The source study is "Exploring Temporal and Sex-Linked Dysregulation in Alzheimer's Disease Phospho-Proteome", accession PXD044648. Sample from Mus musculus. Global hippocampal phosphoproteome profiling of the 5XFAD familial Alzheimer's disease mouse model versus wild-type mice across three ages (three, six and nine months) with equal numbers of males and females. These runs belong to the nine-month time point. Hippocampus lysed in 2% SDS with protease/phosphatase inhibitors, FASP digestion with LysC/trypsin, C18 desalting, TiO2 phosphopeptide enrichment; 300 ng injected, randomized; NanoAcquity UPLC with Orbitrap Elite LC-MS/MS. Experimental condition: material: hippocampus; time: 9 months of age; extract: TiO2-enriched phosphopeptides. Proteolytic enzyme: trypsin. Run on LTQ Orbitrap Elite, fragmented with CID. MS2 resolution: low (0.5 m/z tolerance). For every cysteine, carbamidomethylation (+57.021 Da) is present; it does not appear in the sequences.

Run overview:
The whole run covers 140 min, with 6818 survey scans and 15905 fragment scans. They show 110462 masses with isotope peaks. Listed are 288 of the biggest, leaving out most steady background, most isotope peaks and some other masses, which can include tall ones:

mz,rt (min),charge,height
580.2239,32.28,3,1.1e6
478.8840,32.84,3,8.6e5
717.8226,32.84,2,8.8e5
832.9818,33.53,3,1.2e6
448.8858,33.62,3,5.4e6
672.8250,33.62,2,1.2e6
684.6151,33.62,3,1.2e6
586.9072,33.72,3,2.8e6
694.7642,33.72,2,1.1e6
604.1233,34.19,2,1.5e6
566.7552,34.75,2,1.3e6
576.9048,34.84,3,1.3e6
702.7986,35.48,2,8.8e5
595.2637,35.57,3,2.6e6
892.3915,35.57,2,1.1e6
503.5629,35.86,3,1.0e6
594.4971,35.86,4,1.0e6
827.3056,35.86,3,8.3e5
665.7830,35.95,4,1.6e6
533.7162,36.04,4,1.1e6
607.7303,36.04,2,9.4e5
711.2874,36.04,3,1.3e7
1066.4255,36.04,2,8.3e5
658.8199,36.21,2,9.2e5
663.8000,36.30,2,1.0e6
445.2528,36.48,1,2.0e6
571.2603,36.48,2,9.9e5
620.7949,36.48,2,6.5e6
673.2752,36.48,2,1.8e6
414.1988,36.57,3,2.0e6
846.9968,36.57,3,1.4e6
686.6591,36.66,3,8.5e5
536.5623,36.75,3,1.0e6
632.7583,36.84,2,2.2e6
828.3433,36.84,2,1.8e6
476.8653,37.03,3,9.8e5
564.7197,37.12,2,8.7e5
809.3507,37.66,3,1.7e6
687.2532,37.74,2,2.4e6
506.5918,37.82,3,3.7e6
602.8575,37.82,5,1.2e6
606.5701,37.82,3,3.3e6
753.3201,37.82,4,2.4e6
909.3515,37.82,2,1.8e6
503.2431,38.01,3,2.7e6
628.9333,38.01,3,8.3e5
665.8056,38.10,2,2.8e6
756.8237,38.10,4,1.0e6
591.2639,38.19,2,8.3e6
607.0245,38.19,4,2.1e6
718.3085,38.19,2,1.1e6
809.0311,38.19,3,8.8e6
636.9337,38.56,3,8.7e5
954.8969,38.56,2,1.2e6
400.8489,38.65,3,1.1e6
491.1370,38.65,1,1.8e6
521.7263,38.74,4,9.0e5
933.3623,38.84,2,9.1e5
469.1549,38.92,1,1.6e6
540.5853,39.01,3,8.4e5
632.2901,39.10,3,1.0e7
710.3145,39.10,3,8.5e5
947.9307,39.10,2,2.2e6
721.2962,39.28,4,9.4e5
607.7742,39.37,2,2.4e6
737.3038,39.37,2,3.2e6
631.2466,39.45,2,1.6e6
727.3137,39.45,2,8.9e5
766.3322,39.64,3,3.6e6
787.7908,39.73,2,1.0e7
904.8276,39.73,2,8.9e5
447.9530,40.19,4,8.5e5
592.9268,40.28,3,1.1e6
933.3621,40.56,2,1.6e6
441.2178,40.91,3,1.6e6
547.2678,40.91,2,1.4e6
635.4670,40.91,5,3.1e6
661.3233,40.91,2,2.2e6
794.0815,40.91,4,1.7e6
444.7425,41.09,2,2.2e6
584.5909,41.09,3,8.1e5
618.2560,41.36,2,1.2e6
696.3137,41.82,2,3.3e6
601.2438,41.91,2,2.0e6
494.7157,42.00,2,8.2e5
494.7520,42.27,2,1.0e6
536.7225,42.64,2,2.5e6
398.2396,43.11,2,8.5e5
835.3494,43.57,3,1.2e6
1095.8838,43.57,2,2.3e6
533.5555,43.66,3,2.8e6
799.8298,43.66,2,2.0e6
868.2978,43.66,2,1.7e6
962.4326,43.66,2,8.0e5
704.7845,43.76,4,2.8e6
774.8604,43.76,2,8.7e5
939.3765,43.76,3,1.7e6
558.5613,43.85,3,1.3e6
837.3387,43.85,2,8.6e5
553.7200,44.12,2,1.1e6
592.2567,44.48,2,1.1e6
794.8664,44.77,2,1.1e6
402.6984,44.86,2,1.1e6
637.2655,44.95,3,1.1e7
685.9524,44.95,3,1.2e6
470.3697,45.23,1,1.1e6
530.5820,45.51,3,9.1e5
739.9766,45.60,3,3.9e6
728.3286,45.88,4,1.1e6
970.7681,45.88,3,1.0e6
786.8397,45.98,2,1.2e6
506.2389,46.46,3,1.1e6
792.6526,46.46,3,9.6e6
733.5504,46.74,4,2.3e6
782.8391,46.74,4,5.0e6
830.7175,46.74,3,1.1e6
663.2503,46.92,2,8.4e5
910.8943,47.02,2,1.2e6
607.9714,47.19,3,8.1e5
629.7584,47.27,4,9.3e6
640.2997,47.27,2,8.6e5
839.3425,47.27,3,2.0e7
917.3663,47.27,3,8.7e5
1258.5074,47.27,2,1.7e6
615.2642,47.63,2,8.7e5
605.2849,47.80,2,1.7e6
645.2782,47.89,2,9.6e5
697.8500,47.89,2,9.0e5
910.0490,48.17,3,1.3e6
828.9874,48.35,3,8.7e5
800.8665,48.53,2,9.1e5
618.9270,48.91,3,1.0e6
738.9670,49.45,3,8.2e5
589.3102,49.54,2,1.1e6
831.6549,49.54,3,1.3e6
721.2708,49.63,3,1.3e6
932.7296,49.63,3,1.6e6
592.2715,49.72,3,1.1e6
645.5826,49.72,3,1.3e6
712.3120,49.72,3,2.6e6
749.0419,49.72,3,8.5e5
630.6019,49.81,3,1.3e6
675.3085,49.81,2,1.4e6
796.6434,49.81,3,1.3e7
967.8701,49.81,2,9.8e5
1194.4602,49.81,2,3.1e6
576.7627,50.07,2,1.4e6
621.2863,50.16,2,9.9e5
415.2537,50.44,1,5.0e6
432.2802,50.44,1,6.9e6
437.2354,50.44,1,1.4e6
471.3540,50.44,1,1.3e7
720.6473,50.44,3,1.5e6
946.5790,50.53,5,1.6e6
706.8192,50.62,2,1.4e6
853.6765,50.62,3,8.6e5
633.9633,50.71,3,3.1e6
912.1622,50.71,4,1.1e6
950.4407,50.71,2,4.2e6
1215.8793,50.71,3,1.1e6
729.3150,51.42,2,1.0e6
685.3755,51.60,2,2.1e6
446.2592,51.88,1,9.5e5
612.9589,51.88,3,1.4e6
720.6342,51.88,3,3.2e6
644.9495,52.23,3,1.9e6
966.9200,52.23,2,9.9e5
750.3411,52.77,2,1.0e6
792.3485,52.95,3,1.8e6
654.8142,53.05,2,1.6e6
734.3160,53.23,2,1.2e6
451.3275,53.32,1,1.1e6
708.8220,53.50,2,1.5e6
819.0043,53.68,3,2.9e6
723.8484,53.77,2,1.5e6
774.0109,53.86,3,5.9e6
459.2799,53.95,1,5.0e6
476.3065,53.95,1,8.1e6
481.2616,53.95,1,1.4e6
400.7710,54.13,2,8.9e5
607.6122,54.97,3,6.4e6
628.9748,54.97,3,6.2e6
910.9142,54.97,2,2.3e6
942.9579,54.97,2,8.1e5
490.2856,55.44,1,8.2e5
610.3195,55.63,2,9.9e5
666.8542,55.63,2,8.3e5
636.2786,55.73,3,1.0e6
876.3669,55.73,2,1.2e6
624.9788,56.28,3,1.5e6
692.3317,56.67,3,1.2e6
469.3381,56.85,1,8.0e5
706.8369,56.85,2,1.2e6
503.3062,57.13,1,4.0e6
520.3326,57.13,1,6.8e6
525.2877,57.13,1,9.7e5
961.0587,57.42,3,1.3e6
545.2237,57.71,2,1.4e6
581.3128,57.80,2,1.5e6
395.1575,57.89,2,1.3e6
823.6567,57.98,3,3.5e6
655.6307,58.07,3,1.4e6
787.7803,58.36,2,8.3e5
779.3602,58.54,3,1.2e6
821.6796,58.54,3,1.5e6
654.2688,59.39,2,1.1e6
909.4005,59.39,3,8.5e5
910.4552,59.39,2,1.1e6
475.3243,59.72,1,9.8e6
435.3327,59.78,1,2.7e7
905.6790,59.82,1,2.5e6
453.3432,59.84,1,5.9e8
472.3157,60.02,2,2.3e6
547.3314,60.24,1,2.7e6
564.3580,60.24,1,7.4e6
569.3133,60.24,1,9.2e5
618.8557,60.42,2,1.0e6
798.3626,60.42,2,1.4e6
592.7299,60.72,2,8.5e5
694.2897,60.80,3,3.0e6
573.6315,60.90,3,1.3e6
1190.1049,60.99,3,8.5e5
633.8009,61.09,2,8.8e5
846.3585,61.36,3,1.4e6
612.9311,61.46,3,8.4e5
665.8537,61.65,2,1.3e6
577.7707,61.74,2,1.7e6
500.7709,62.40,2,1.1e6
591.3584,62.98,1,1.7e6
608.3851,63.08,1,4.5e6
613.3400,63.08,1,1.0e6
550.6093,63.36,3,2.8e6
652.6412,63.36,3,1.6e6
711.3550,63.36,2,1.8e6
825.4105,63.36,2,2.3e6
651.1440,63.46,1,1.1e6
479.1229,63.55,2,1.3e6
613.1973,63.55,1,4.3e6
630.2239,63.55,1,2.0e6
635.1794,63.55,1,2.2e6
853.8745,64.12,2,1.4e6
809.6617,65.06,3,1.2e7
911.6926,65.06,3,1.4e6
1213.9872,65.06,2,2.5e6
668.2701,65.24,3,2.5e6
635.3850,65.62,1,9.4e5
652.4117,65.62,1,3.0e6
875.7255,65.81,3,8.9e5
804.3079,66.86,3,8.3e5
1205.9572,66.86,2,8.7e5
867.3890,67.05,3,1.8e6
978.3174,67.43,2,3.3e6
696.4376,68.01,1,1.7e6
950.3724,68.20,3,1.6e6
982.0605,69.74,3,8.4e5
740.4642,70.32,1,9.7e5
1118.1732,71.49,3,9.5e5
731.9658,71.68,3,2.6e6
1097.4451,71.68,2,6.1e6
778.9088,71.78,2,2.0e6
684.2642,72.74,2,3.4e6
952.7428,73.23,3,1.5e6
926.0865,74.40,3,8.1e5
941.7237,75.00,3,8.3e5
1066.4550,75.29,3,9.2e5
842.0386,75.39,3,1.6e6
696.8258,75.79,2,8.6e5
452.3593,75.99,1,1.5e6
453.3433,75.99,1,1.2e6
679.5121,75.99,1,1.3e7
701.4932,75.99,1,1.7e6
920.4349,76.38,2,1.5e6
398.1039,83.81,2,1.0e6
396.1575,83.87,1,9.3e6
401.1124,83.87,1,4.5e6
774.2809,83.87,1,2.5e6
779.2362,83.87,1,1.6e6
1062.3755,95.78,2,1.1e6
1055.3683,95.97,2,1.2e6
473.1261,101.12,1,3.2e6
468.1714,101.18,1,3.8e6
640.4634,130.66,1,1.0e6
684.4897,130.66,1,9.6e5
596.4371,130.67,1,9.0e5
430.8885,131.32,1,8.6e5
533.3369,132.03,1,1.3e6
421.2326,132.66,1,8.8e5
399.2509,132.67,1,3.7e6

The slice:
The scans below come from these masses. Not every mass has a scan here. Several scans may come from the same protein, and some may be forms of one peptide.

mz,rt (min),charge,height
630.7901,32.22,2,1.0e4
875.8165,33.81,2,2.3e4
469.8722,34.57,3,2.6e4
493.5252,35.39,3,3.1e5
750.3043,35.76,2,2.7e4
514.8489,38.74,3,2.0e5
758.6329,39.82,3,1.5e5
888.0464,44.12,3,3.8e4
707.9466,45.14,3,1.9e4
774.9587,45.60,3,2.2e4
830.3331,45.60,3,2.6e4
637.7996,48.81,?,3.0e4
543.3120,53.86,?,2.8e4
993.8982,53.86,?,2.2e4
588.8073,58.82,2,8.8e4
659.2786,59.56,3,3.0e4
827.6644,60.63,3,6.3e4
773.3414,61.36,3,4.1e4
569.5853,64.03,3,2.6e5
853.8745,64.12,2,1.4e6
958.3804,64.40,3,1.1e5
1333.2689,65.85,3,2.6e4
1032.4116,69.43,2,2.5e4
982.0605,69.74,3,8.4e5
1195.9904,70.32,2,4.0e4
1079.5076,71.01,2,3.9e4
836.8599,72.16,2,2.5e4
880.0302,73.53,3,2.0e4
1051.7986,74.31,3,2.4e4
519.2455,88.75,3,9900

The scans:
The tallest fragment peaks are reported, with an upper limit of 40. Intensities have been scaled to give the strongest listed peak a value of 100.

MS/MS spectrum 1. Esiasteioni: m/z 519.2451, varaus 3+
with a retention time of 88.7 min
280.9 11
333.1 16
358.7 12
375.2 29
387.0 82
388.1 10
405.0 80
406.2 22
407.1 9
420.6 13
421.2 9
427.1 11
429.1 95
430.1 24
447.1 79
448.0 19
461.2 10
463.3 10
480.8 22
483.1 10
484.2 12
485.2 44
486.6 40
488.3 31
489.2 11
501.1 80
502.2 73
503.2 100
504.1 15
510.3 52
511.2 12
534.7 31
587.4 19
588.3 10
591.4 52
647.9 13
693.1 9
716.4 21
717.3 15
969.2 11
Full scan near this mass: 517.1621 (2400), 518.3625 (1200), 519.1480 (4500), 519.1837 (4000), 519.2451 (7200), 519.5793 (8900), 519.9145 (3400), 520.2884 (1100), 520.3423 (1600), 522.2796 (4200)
Matched peaks:
m/z 429.1: b6^2+
m/z 485.2: y8^2+
m/z 486.6: b7^2+
m/z 488.3: b3 or y4
m/z 534.7: b8^2+ or y9^2+
m/z 587.4: b4
Peptide call: Y[+79.9663]DEVRLDPNVQK
Confidence in the match: fairly high, 85%
Could also be: Y[+79.9663]DEVLHMVRNAK isolated at M+1 (very low, 5%)
More than one sequence is compatible with the scan.

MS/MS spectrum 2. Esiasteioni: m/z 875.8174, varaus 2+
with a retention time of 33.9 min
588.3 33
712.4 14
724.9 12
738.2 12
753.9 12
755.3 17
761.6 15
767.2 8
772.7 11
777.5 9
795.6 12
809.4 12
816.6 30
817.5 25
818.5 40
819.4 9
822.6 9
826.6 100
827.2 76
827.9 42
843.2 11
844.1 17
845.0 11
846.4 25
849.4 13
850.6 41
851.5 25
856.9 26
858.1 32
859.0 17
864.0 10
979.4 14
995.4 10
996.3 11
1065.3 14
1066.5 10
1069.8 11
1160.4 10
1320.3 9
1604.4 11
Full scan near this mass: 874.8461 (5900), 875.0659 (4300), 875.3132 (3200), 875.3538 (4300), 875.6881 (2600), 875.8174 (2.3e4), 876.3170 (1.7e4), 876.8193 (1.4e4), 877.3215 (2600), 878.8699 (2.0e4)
Matched peaks:
m/z 588.3: y6
m/z 712.4: y13-H3PO4^2+
m/z 738.2: b6
m/z 755.3: y7
m/z 761.6: y13^2+
m/z 826.6: parent-H3PO4^2+
m/z 849.4: b7-H2O
m/z 979.4: b8-NH3
m/z 995.4: y9-H2O
m/z 996.3: b8
m/z 1065.3: b9-H3PO4
m/z 1066.5: b9-H3PO4 M+1
m/z 1160.4: y10
m/z 1320.3: y11
m/z 1604.4: b14
Peptide call: TQNSCM[+15.9949]EES[+79.9663]PTAGDK
Confidence in the match: high, 98%
Could also be: n/a

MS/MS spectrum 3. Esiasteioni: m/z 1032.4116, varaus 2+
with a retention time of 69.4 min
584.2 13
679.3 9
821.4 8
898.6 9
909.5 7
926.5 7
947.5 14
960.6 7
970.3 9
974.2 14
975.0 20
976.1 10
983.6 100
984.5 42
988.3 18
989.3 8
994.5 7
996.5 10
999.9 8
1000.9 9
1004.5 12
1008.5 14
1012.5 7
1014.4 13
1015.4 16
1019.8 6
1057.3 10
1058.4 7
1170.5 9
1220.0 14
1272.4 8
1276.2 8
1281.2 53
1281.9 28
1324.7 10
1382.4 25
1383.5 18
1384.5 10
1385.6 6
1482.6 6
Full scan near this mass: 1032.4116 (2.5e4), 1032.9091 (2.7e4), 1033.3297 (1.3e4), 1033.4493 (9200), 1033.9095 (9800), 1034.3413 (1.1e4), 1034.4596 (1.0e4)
Matched peaks:
m/z 584.2: b6-H3PO4
m/z 679.3: y6
m/z 898.6: y16-H3PO4^2+
m/z 909.5: b9-H3PO4
m/z 947.5: y16^2+
m/z 970.3: y8
m/z 983.6: parent-H3PO4^2+
m/z 996.5: b10-H3PO4
m/z 1057.3: y9
m/z 1058.4: y9 M+1
m/z 1170.5: y10
m/z 1382.4: y12
m/z 1383.5: y12 M+1
Peptide call: GISQS[+79.9663]EPDLSCMTANMDK
Confidence in the match: low, 60%
Could also be: GIS[+79.9663]QSEPDLSCMTANMDK (very low, 30%)
The site of the modification is ambiguous.

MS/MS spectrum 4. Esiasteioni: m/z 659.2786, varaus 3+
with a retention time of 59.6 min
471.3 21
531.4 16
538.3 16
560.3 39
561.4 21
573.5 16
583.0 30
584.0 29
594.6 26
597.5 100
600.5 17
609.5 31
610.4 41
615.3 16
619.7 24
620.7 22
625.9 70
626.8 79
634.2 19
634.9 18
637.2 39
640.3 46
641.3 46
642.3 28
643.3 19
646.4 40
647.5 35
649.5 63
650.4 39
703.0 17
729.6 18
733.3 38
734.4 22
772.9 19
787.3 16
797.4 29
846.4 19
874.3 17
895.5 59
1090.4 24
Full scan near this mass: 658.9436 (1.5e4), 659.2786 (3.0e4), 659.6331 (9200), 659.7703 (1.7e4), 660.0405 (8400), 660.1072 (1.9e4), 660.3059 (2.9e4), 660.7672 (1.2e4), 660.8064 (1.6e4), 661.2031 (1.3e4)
Matched peaks:
m/z 538.3: b10^2+
m/z 560.3: y6-H3PO4
m/z 594.6: b11^2+
m/z 625.9: parent-H3PO4^3+
m/z 703.0: b13^2+
m/z 729.6: b14-H2O^2+
m/z 772.9: b15-H3PO4^2+
m/z 787.3: y7
Peptide call: LPMGSQCSVDLESAS[+79.9663]GEK isolated at M+1
Confidence in the match: low, 40%
Could also be: LPMGSQCSVDLES[+79.9663]ASGEK isolated at M+1 (very low, 20%); none of these (low, 40%)
The site of the modification is ambiguous.

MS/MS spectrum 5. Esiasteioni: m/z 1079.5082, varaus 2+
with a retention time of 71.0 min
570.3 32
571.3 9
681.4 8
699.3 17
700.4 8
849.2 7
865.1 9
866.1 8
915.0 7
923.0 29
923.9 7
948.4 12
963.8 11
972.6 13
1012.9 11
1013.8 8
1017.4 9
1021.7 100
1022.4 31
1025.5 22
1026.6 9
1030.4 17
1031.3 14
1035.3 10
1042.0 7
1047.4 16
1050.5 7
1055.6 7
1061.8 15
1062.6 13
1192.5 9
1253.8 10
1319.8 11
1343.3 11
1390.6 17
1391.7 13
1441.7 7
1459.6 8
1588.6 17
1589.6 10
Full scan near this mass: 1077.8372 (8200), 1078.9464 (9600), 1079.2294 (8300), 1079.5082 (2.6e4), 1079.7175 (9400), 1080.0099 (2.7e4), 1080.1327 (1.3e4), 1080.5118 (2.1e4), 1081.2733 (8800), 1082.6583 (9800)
Matched peaks:
m/z 570.3: y6
m/z 571.3: y6 M+1
m/z 681.4: y7-H2O
m/z 699.3: y7
m/z 700.4: y7 M+1
m/z 923.0: y17^2+
m/z 948.4: b9-H2O
m/z 972.6: y18^2+
m/z 1025.5: y10
m/z 1026.6: y10 M+1
m/z 1030.4: parent-H3PO4^2+
m/z 1035.3: b10-H3PO4
m/z 1192.5: y11
m/z 1390.6: y13
m/z 1391.7: y13 M+1
m/z 1441.7: b13-H2O
m/z 1459.6: b13 or y14-H3PO4
m/z 1588.6: b14
m/z 1589.6: b14 M+1
Peptide call: TLVLSSS[+79.9663]PTS[+79.9663]PTQEPLAAAK
Confidence in the match: very low, 30%
Could also be: TLVLS[+79.9663]SSPTS[+79.9663]PTQEPLAAAK (very low, 30%); TLVLSS[+79.9663]SPTS[+79.9663]PTQEPLAAAK (very low, 20%); none of these (very low, 20%)
The site of the modification is ambiguous.

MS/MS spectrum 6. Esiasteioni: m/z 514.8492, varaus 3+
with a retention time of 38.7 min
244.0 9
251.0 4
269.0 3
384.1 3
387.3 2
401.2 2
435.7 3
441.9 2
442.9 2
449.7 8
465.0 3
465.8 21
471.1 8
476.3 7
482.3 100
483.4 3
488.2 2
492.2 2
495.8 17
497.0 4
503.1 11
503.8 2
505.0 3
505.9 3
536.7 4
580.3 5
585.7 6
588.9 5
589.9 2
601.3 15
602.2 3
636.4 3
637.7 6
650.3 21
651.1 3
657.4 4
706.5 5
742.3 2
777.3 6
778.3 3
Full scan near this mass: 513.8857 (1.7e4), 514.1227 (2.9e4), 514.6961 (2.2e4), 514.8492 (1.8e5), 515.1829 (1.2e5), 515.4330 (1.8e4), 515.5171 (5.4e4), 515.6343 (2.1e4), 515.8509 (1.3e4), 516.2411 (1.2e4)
Matched peaks:
m/z 244.0: y2
m/z 269.0: b2
m/z 384.1: b3
m/z 435.7: b7-H3PO4^2+
m/z 482.3: parent-H3PO4^3+
m/z 488.2: y4
m/z 536.7: b9-H3PO4^2+
m/z 580.3: y9^2+
m/z 585.7: b9^2+
m/z 588.9: y10-H3PO4^2+
m/z 601.3: b10-H3PO4^2+
m/z 637.7: y10^2+
m/z 650.3: b10^2+
m/z 657.4: y11-H3PO4^2+
m/z 706.5: y11^2+
m/z 742.3: y6
Peptide call: MHDS[+79.9663]HLS[+79.9663]SDEPK
Confidence in the match: medium, 75%
Could also be: MHDS[+79.9663]HLSS[+79.9663]DEPK (very low, 20%)
The site of the modification is ambiguous.

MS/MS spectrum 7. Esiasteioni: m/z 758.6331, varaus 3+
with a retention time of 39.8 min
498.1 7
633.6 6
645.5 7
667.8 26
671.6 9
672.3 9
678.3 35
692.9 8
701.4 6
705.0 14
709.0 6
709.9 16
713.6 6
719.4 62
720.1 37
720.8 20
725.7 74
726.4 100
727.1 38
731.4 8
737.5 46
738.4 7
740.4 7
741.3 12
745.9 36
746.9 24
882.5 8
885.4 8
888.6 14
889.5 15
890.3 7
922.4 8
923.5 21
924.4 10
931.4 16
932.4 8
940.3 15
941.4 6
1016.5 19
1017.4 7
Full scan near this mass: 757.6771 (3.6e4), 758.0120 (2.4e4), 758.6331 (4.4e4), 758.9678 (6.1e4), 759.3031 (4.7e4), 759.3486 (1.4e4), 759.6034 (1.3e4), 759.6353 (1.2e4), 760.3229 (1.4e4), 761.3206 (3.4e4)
Matched peaks:
m/z 498.1: y4
m/z 667.8: y11^2+
m/z 678.3: y18^3+
m/z 692.9: b12^2+
m/z 726.4: parent-H3PO4^3+
m/z 882.5: y16-H3PO4^2+
m/z 923.5: b17-H3PO4^2+
m/z 931.4: y16^2+
m/z 940.3: b9
m/z 941.4: b9 M+1
m/z 1016.5: y18^2+
Peptide call: LEAVSHTSDM[+15.9949]HCGYGDS[+79.9663]PSK
Confidence in the match: medium, 70%
Could also be: LEAVSHTSDM[+15.9949]HCGYGDSPS[+79.9663]K (very low, 20%)
The site of the modification is ambiguous.

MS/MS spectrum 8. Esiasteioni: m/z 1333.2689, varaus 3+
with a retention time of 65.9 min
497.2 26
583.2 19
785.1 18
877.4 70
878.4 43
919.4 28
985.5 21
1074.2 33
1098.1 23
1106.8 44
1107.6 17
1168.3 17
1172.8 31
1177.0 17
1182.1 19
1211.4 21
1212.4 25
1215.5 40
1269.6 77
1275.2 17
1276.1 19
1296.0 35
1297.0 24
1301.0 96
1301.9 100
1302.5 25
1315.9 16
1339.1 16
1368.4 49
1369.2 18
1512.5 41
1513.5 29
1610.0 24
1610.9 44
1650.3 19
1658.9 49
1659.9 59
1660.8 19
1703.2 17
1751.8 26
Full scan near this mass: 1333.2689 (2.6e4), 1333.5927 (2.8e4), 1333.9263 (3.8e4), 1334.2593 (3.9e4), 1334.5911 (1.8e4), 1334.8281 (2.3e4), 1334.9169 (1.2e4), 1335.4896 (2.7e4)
Matched peaks: none made
Peptide call: unknown

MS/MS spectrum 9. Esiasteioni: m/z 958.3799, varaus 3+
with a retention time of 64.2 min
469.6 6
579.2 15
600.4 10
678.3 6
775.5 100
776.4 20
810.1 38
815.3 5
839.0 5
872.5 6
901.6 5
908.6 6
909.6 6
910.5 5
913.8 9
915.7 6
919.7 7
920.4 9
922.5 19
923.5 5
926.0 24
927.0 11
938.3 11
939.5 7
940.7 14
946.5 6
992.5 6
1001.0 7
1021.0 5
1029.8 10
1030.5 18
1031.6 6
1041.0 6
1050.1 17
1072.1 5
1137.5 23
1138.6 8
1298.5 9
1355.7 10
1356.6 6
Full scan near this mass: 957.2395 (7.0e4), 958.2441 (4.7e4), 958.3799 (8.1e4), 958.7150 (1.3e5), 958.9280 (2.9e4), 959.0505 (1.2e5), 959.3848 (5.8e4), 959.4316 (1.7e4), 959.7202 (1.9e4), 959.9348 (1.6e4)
Matched peaks:
m/z 579.2: y5
m/z 600.4: b5
m/z 678.3: y6
m/z 775.5: y7
m/z 776.4: y7 M+1
m/z 815.3: b7
m/z 839.0: y14^2+
m/z 919.7: b16-H3PO4^2+
m/z 920.4: y8-H2O
m/z 922.5: y15^2+
m/z 926.0: parent-H3PO4^3+
m/z 938.3: y8
m/z 939.5: y8 M+1
m/z 1001.0: b17-H3PO4^2+
m/z 1021.0: y17-H2O^2+
m/z 1029.8: y17^2+
m/z 1030.5: b9
m/z 1031.6: b9 M+1
m/z 1041.0: b17-H2O^2+
m/z 1050.1: b17^2+
m/z 1137.5: y19^2+ or y10-NH3
Peptide call: EIEDLSQSQS[+79.9663]PES[+79.9663]ETDYPVSTDTR
Confidence in the match: low, 55%
Could also be: EIEDLSQSQS[+79.9663]PESET[+79.9663]DYPVSTDTR (very low, 25%); none of these (very low, 20%)
The site of the modification is ambiguous.

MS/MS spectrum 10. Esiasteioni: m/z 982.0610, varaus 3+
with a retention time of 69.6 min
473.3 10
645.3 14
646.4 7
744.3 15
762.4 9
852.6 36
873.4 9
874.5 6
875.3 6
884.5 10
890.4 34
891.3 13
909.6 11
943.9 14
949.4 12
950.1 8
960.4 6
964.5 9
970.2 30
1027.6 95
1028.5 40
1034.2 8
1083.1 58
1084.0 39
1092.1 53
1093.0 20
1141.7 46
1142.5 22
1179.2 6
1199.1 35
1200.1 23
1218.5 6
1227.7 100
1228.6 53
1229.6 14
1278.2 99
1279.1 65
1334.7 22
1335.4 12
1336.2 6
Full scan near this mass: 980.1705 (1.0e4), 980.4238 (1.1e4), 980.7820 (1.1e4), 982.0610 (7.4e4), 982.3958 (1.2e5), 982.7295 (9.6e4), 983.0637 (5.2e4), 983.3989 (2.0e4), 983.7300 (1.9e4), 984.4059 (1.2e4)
Matched peaks:
m/z 473.3: b4-H2O
m/z 645.3: b6-H2O
m/z 646.4: b6-H2O M+1
m/z 744.3: b7-H2O
m/z 762.4: b7
m/z 852.6: y22^3+
m/z 873.4: b8-H2O
m/z 874.5: b8-H2O M+1
m/z 890.4: y23^3+
m/z 949.4: parent-H3PO4^3+
m/z 960.4: a9
m/z 1027.6: y17^2+
m/z 1092.1: y18^2+
m/z 1141.7: y19^2+
m/z 1199.1: y20^2+
m/z 1218.5: y21-H2O^2+
m/z 1227.7: y21^2+
m/z 1278.2: y22^2+
m/z 1334.7: y23^2+
Peptide call: EFITGDVEPTDAESAWHS[+79.9663]ENEEEDK
Confidence in the match: low, 40%
Could also be: EFITGDVEPTDAES[+79.9663]AWHSENEEEDK (very low, 30%); EFITGDVEPT[+79.9663]DAESAWHSENEEEDK (very low, 15%)
The site of the modification is ambiguous.

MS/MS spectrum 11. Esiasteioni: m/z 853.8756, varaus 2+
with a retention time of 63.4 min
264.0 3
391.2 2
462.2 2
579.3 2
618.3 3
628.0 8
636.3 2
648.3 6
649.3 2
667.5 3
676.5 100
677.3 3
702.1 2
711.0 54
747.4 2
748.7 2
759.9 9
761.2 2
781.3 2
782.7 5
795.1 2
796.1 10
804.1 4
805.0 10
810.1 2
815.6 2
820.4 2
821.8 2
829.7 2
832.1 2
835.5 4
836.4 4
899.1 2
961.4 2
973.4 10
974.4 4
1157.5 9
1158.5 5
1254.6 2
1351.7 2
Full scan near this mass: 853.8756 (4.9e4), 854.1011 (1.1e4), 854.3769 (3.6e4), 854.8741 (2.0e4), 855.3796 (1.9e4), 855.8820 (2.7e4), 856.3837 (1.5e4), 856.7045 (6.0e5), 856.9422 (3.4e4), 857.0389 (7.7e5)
Matched peaks:
m/z 391.2: y3
m/z 462.2: y4
m/z 628.0: y11^2+
m/z 636.3: b7-H3PO4
m/z 648.3: y5
m/z 649.3: y5 M+1
m/z 676.5: y12^2+
m/z 711.0: y13-H3PO4^2+
m/z 747.4: y6
m/z 759.9: y13^2+
m/z 805.0: parent-H3PO4^2+
m/z 961.4: b10-H3PO4
m/z 973.4: y8
m/z 974.4: y8 M+1
m/z 1157.5: y10
m/z 1158.5: y10 M+1
m/z 1254.6: y11
Peptide call: STS[+79.9663]PPPSPEVWAESR
Confidence in the match: high, 98%
Could also be: n/a

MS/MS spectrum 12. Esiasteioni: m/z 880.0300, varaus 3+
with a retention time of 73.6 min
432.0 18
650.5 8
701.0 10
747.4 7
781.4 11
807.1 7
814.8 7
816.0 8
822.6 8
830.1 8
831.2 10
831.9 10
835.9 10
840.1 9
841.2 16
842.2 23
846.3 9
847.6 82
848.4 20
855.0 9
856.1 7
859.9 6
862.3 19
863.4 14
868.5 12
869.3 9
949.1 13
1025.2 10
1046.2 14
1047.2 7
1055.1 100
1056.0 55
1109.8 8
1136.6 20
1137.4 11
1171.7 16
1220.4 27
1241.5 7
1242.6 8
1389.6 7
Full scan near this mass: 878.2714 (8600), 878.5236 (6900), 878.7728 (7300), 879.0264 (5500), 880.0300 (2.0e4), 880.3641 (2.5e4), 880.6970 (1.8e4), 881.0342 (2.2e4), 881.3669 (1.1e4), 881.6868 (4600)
Matched peaks:
m/z 432.0: y7^2+ or b4-H3PO4
m/z 650.5: b11-H3PO4^2+
m/z 701.0: b12-H3PO4^2+
m/z 747.4: y6
m/z 807.1: b13^2+
m/z 840.1: b14-H3PO4^2+
m/z 847.6: parent-H3PO4^3+
m/z 862.3: y7
m/z 949.1: y15^2+
m/z 1025.2: y8
m/z 1055.1: y17^2+
m/z 1136.6: y18^2+
m/z 1220.4: y19^2+
m/z 1241.5: y10
Peptide call: AQS[+79.9663]YPDNHQEFTDYDNPIFEK
Confidence in the match: fairly high, 90%
Could also be: AQSY[+79.9663]PDNHQEFTDYDNPIFEK (very low, 5%)
The site of the modification is ambiguous.

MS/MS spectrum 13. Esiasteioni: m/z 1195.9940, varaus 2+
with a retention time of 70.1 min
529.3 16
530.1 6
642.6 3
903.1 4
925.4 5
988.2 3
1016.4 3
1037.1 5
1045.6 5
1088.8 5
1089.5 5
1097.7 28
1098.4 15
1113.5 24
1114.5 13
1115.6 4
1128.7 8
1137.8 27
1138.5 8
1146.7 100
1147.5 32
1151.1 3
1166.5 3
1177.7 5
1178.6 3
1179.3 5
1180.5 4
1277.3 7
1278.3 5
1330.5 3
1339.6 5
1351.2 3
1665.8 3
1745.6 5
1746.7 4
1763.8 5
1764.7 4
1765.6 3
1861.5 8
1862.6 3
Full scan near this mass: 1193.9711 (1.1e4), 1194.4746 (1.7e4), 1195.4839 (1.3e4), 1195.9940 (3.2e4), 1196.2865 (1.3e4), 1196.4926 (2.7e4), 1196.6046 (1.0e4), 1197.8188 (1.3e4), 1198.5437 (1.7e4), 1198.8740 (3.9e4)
Matched peaks: none made
Peptide call: none found

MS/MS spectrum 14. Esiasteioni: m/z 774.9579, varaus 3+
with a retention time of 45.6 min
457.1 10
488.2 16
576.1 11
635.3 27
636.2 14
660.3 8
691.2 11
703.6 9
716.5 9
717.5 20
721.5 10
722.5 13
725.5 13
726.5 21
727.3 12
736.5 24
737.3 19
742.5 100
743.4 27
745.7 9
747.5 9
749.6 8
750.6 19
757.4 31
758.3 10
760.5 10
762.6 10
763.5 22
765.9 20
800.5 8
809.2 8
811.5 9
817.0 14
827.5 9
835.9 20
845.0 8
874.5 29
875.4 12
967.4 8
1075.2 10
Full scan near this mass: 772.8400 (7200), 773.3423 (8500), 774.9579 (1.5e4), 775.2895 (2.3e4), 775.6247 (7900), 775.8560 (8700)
Matched peaks:
m/z 488.2: y4
m/z 576.1: b6
m/z 635.3: y5
m/z 636.2: y5 M+1
m/z 691.2: b7
m/z 742.5: parent-H3PO4^3+
m/z 765.9: b15^2+
m/z 809.2: b16^2+
m/z 817.0: y15^2+
m/z 845.0: b17^2+
m/z 874.5: y16^2+
m/z 967.4: y18^2+
m/z 1075.2: y9 or b21^2+
Peptide call: ACSAGEDPNGSDSS[+79.9663]DSAFQNAR
Confidence in the match: very low, 25%
Could also be: ACSAGEDPNGSDSSDS[+79.9663]AFQNAR (very low, 25%); ACSAGEDPNGSDS[+79.9663]SDSAFQNAR (very low, 20%); ACSAGEDPNGS[+79.9663]DSSDSAFQNAR (very low, 20%)
The site of the modification is ambiguous.

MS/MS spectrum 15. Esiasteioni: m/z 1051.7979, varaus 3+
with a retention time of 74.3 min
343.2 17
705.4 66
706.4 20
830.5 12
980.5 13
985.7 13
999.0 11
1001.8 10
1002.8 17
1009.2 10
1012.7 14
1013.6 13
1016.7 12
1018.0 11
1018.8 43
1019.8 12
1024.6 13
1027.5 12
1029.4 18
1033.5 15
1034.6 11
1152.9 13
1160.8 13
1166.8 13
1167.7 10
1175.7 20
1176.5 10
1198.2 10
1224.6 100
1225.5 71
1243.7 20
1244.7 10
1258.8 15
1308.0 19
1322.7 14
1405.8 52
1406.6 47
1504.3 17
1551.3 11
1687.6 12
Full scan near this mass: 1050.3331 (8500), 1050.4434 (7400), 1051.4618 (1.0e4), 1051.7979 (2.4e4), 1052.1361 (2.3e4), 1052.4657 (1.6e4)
Matched peaks:
m/z 343.2: y3
m/z 705.4: b7
m/z 830.5: y7
m/z 999.0: y17^2+
m/z 1012.7: y9-H3PO4 or b20-H2O^2+
m/z 1018.8: parent-H3PO4^3+
m/z 1027.5: b11
m/z 1152.9: b22-H2O^2+
m/z 1175.7: y22-H3PO4^2+ or y21^2+
m/z 1224.6: y22^2+
m/z 1243.7: b23^2+
m/z 1258.8: b24-H3PO4^2+
m/z 1308.0: b24^2+
m/z 1322.7: y24^2+
m/z 1405.8: b26^2+
Peptide call: VQPPSPVPPGAEAS[+79.9663]DSSDDES[+79.9663]LYQPVPVK isolated at M+1
Confidence in the match: very low, 20%
Could also be: VQPPSPVPPGAEAS[+79.9663]DSS[+79.9663]DDESLYQPVPVK isolated at M+1 (very low, 20%); VQPPSPVPPGAEAS[+79.9663]DS[+79.9663]SDDESLYQPVPVK isolated at M+1 (very low, 15%); VQPPSPVPPGAEASDS[+79.9663]SDDES[+79.9663]LYQPVPVK isolated at M+1 (very low, 10%); none of these (very low, 35%)
The site of the modification is ambiguous.

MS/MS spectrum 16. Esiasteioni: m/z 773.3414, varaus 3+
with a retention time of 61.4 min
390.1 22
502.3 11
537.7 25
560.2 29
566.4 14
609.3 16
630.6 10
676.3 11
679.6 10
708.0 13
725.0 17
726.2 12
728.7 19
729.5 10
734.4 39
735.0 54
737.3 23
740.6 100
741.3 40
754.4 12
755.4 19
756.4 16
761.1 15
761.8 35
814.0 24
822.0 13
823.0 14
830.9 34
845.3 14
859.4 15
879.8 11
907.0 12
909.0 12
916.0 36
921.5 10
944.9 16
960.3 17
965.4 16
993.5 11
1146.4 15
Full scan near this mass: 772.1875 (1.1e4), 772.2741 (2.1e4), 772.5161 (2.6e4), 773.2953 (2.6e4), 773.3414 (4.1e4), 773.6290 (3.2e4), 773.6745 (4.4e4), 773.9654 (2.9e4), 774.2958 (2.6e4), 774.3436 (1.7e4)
Matched peaks:
m/z 390.1: y4
m/z 502.3: b12-H3PO4^2+
m/z 537.7: b13-H3PO4^2+
m/z 560.2: y6
m/z 566.4: b14-H3PO4^2+
m/z 609.3: y13^2+
m/z 630.6: b15-H3PO4^2+
m/z 679.6: b15^2+
m/z 737.3: b16^2+
m/z 740.6: parent-H3PO4^3+
m/z 830.9: b19-H3PO4^2+
m/z 845.3: y9
m/z 859.4: b20-H3PO4^2+ or b8
m/z 879.8: b19^2+
m/z 916.0: b21-H3PO4^2+ or b9
m/z 960.3: y10
m/z 993.5: b22^2+
m/z 1146.4: y12
Peptide call: ST[+79.9663]PHLDGAGGGAAGEDGDLGLGSAR
Confidence in the match: low, 50%
Could also be: S[+79.9663]TPHLDGAGGGAAGEDGDLGLGSAR (low, 40%)
The site of the modification is ambiguous.

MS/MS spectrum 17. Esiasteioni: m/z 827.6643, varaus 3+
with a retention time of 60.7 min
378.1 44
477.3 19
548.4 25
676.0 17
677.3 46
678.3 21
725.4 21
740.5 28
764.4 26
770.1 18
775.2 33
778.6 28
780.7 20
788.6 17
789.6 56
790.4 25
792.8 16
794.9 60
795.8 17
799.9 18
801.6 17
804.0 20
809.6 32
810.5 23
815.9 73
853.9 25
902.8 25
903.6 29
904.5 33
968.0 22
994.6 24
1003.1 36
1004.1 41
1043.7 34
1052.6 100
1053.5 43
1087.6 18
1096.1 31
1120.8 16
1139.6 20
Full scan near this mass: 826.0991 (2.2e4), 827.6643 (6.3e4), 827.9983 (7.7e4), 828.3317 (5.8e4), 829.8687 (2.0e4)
Matched peaks:
m/z 378.1: y4
m/z 477.3: y5
m/z 548.4: y6
m/z 676.0: b12-H3PO4^2+
m/z 677.3: y7
m/z 678.3: y7 M+1
m/z 740.5: b13-H3PO4^2+
m/z 780.7: b13-NH3^2+ or b13-H2O^2+
m/z 789.6: b13^2+
m/z 790.4: y8
m/z 794.9: parent-H3PO4^3+
m/z 853.9: b15-H3PO4^2+
m/z 902.8: b15^2+
m/z 904.5: y9
m/z 1052.6: b18^2+
m/z 1096.1: b19^2+
m/z 1139.6: b20^2+
Peptide call: SKFDS[+79.9663]DEEDEDAENLEAVSSGK
Confidence in the match: low, 55%
Could also be: S[+79.9663]KFDSDEEDEDAENLEAVSSGK (very low, 35%)
The site of the modification is ambiguous.

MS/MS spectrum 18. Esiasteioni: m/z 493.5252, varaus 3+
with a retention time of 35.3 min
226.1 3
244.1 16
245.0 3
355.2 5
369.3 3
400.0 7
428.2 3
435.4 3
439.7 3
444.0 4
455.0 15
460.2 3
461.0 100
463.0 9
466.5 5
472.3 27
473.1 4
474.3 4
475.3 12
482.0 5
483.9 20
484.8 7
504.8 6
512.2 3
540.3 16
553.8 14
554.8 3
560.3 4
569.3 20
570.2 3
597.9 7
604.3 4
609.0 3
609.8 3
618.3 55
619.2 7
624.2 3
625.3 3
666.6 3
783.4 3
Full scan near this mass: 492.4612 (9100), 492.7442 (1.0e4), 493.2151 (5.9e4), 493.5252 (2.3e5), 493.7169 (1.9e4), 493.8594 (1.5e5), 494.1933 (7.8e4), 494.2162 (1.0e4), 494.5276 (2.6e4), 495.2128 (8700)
Matched peaks:
m/z 244.1: y2
m/z 369.3: b6^2+
m/z 400.0: b3
m/z 428.2: y7^2+
m/z 461.0: parent-H3PO4^3+
m/z 504.8: b9-H3PO4^2+
m/z 540.3: y9^2+
m/z 553.8: b9^2+
m/z 569.3: b10-H3PO4^2+
m/z 597.9: y10^2+
m/z 618.3: b10^2+
m/z 624.2: b5
Peptide call: M[+15.9949]HDSHLS[+79.9663]SDEPK
Confidence in the match: low, 55%
Could also be: M[+15.9949]HDSHLSS[+79.9663]DEPK (low, 40%)
The site of the modification is ambiguous.

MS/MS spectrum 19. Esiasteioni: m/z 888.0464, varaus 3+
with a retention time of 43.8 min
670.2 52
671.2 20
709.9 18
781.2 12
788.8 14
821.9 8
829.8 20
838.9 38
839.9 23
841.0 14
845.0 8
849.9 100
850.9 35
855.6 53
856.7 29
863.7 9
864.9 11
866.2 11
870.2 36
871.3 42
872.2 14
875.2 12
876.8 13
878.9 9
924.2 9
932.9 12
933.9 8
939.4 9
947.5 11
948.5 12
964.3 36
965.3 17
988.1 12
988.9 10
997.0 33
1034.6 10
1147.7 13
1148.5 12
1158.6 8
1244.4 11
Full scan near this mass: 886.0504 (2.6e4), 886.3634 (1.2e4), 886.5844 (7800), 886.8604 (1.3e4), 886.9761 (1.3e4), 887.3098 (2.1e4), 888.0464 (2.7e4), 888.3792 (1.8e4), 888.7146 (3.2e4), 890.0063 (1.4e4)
Matched peaks:
m/z 670.2: y6
m/z 671.2: y6 M+1
m/z 709.9: b12^2+
m/z 849.9: y15^2+
m/z 855.6: parent-H3PO4^3+
m/z 932.9: b16^2+
m/z 964.3: b8
m/z 965.3: b8 M+1
m/z 988.1: b17-H2O^2+
m/z 997.0: b17^2+
m/z 1034.6: y18^2+
m/z 1147.7: y20^2+
m/z 1158.6: b20^2+
m/z 1244.4: y11
Peptide call: SNS[+79.9663]PENRVPTQQSEDDQPPEEAK
Confidence in the match: medium, 70%
Could also be: S[+79.9663]NSPENRVPTQQSEDDQPPEEAK (very low, 20%)
The site of the modification is ambiguous.

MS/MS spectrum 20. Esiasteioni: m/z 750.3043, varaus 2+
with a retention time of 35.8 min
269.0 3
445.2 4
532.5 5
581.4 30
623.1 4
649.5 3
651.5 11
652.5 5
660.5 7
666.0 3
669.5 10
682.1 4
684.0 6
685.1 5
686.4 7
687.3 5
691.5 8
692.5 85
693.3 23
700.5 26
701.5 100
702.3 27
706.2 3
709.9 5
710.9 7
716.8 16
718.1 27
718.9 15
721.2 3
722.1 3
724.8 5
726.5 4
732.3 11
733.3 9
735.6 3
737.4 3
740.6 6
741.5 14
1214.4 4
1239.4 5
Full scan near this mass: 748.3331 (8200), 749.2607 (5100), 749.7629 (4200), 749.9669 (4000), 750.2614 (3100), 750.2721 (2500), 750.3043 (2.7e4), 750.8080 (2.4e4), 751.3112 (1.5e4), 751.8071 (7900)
Matched peaks:
m/z 269.0: b2
m/z 445.2: y4
m/z 701.5: parent-H3PO4^2+
m/z 741.5: parent-H2O^2+
m/z 1214.4: y10-NH3
m/z 1239.4: b10
Peptide call: HMQM[+15.9949]S[+79.9663]SQEALNK
Confidence in the match: low, 50%
Could also be: HMQM[+15.9949]SS[+79.9663]QEALNK (low, 45%)
The site of the modification is ambiguous.

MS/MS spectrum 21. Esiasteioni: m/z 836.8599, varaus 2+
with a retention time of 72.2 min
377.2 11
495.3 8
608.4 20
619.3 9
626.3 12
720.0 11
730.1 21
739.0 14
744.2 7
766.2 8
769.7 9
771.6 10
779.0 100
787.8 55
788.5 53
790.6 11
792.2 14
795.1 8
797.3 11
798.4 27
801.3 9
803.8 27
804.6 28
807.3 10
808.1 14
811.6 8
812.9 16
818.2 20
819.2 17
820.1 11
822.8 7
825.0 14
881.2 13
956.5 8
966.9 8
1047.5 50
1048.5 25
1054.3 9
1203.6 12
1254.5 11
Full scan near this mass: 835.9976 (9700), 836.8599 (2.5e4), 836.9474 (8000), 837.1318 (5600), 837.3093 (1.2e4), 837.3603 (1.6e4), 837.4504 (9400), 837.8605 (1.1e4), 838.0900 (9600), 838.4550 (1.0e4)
Matched peaks:
m/z 377.2: y3
m/z 619.3: b6
m/z 720.0: y12^2+
m/z 787.8: parent-H3PO4^2+
m/z 956.5: y8-H3PO4
m/z 1054.3: y8
m/z 1254.5: y10
Peptide call: YAALSLS[+79.9663]ETS[+79.9663]LTEK
Confidence in the match: very low, 35%
Could also be: YAALSLS[+79.9663]ET[+79.9663]SLTEK (very low, 20%); YAALS[+79.9663]LS[+79.9663]ETSLTEK (very low, 10%); YAALSLSET[+79.9663]S[+79.9663]LTEK (very low, 5%); none of these (very low, 30%)
The site of the modification is ambiguous.

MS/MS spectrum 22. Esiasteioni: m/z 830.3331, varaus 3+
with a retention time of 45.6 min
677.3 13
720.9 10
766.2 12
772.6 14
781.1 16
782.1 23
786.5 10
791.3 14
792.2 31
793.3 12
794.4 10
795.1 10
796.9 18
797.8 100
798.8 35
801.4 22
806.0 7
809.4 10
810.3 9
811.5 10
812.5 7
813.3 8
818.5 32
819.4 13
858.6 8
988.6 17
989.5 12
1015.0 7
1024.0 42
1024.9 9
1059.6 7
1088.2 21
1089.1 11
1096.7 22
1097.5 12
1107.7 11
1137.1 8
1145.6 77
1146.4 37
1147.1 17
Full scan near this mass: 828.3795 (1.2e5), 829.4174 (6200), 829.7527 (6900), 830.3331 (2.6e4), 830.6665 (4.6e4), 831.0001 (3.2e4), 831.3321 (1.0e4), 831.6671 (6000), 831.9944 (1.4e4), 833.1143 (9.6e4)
Matched peaks:
m/z 677.3: y7
m/z 720.9: y13^2+
m/z 797.8: parent-H3PO4^3+
m/z 809.4: y15-H3PO4^2+
m/z 858.6: y15^2+
m/z 988.6: y17^2+
m/z 1015.0: y18-H2O^2+
m/z 1024.0: y18^2+
m/z 1059.6: y19^2+
m/z 1088.2: y20^2+
m/z 1107.7: b21^2+
m/z 1145.6: y21^2+
m/z 1146.4: b11
Peptide call: AQDGAAMEM[+15.9949]QPLKS[+79.9663]EEGGDGDEK
Confidence in the match: medium, 65%
Could also be: AQDGAAM[+15.9949]EMQPLKS[+79.9663]EEGGDGDEK (very low, 35%)
The site of the modification is ambiguous.

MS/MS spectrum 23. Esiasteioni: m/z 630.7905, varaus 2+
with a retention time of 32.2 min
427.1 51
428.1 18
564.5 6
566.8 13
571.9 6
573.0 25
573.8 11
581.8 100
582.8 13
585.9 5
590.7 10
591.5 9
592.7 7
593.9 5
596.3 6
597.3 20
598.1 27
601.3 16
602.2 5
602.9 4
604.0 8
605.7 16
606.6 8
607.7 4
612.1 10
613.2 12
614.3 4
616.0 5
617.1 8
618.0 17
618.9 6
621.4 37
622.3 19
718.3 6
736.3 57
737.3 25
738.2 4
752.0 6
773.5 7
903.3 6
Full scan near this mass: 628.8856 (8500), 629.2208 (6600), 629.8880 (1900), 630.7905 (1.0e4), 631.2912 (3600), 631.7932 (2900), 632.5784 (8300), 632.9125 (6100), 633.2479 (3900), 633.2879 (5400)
Matched peaks:
m/z 427.1: b4-H3PO4
m/z 428.1: b4-H3PO4 M+1
m/z 581.8: parent-H3PO4^2+
m/z 736.3: y7
m/z 737.3: y7 M+1
m/z 903.3: b8
Peptide call: RNS[+79.9663]SPPPSPNK
Confidence in the match: low, 45%
Could also be: RNSS[+79.9663]PPPSPNK (low, 45%)
The site of the modification is ambiguous.

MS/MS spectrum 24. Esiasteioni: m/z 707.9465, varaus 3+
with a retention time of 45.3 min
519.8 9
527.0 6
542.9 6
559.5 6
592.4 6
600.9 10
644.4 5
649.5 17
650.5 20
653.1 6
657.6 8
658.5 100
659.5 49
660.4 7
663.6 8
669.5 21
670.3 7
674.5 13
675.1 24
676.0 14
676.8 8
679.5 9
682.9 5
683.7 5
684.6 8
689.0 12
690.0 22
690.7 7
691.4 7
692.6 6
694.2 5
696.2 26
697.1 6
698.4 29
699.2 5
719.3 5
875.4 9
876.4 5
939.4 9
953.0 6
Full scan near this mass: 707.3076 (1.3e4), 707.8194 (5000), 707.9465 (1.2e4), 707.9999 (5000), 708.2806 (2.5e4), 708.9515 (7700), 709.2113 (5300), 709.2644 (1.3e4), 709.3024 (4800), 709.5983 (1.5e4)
Matched peaks:
m/z 519.8: b10^2+
m/z 542.9: y10^2+
m/z 592.4: y11^2+
m/z 649.5: y12^2+
m/z 719.3: y7
m/z 939.4: b9 or b19-H3PO4^2+
m/z 953.0: b18^2+
Peptide call: EGASSS[+79.9663]EPNVSDYNSDNAAK
Confidence in the match: very low, 25%
Could also be: EGASS[+79.9663]SEPNVSDYNSDNAAK (very low, 15%); EGAS[+79.9663]SSEPNVSDYNSDNAAK (very low, 15%); none of these (low, 45%)
The site of the modification is ambiguous.

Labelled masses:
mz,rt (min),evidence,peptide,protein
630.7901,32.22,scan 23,RNS[+79.9663]SPPPSPNK (site uncertain),Atp2b1
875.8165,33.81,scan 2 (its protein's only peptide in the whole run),TQNSCM[+15.9949]EES[+79.9663]PTAGDK,Slc24a2 (rests on one peptide)
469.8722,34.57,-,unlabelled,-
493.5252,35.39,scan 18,M[+15.9949]HDSHLS[+79.9663]SDEPK (site uncertain),Slc1a2
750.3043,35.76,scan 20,HMQM[+15.9949]S[+79.9663]SQEALNK (site uncertain),Cacna1e
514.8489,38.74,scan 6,MHDS[+79.9663]HLS[+79.9663]SDEPK (site uncertain),Slc1a2
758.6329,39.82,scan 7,LEAVSHTSDM[+15.9949]HCGYGDS[+79.9663]PSK (site uncertain),Cap1
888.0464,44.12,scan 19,SNS[+79.9663]PENRVPTQQSEDDQPPEEAK (site uncertain),Ank3
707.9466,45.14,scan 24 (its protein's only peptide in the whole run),EGASSS[+79.9663]EPNVSDYNSDNAAK (only a guess),"Dgkg, if the peptide is right (rests on one peptide)"
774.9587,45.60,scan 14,ACSAGEDPNGSDSS[+79.9663]DSAFQNAR (site uncertain),Prickle2
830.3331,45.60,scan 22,AQDGAAMEM[+15.9949]QPLKS[+79.9663]EEGGDGDEK (site uncertain),Atp2b1
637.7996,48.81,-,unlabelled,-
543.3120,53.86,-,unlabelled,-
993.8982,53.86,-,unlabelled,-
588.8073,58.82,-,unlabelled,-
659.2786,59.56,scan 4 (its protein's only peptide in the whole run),LPMGSQCSVDLESAS[+79.9663]GEK isolated at M+1 (only a guess),"Tnc, if the peptide is right (rests on one peptide)"
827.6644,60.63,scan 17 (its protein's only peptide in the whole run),SKFDS[+79.9663]DEEDEDAENLEAVSSGK (site uncertain),Pnisr (rests on one peptide)
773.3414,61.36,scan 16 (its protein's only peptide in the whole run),ST[+79.9663]PHLDGAGGGAAGEDGDLGLGSAR (site uncertain),Lrfn1 (rests on one peptide)
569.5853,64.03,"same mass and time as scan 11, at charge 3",STS[+79.9663]PPPSPEVWAESR,Dmtn
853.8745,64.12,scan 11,STS[+79.9663]PPPSPEVWAESR,Dmtn
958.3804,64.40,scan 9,EIEDLSQSQS[+79.9663]PES[+79.9663]ETDYPVSTDTR (site uncertain),Nbea
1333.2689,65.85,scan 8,unlabelled,-
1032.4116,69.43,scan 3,GISQS[+79.9663]EPDLSCMTANMDK (site uncertain),Cacna1e
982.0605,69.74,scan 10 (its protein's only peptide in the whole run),EFITGDVEPTDAESAWHS[+79.9663]ENEEEDK (site uncertain),Nap1l4 (rests on one peptide)
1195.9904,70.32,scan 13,unlabelled,-
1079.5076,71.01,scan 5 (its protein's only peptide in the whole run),TLVLSSS[+79.9663]PTS[+79.9663]PTQEPLAAAK (site uncertain),Rab3ip (rests on one peptide)
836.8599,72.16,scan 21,YAALSLS[+79.9663]ETS[+79.9663]LTEK (only a guess),"Ajm1, if the peptide is right"
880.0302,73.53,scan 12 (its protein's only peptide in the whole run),AQS[+79.9663]YPDNHQEFTDYDNPIFEK (site uncertain),Map3k2 (rests on one peptide)
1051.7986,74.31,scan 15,VQPPSPVPPGAEAS[+79.9663]DSSDDES[+79.9663]LYQPVPVK isolated at M+1 (only a guess),"Ank3, if the peptide is right"
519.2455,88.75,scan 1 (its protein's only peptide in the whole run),Y[+79.9663]DEVRLDPNVQK,Cdc73 (rests on one peptide)

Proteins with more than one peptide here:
- Scans 3 and 20: 2 peptides of Voltage-dependent R-type calcium channel subunit alpha-1E (Cacna1e, Q61290). These scans cover residues 789-800 and 1047-1064 of its 2272 residues.
- Scans 22 and 23: 2 peptides of Plasma membrane calcium-transporting ATPase 1 (Atp2b1, G5E829). These scans cover residues 325-347 and 1175-1185 of its 1220 residues.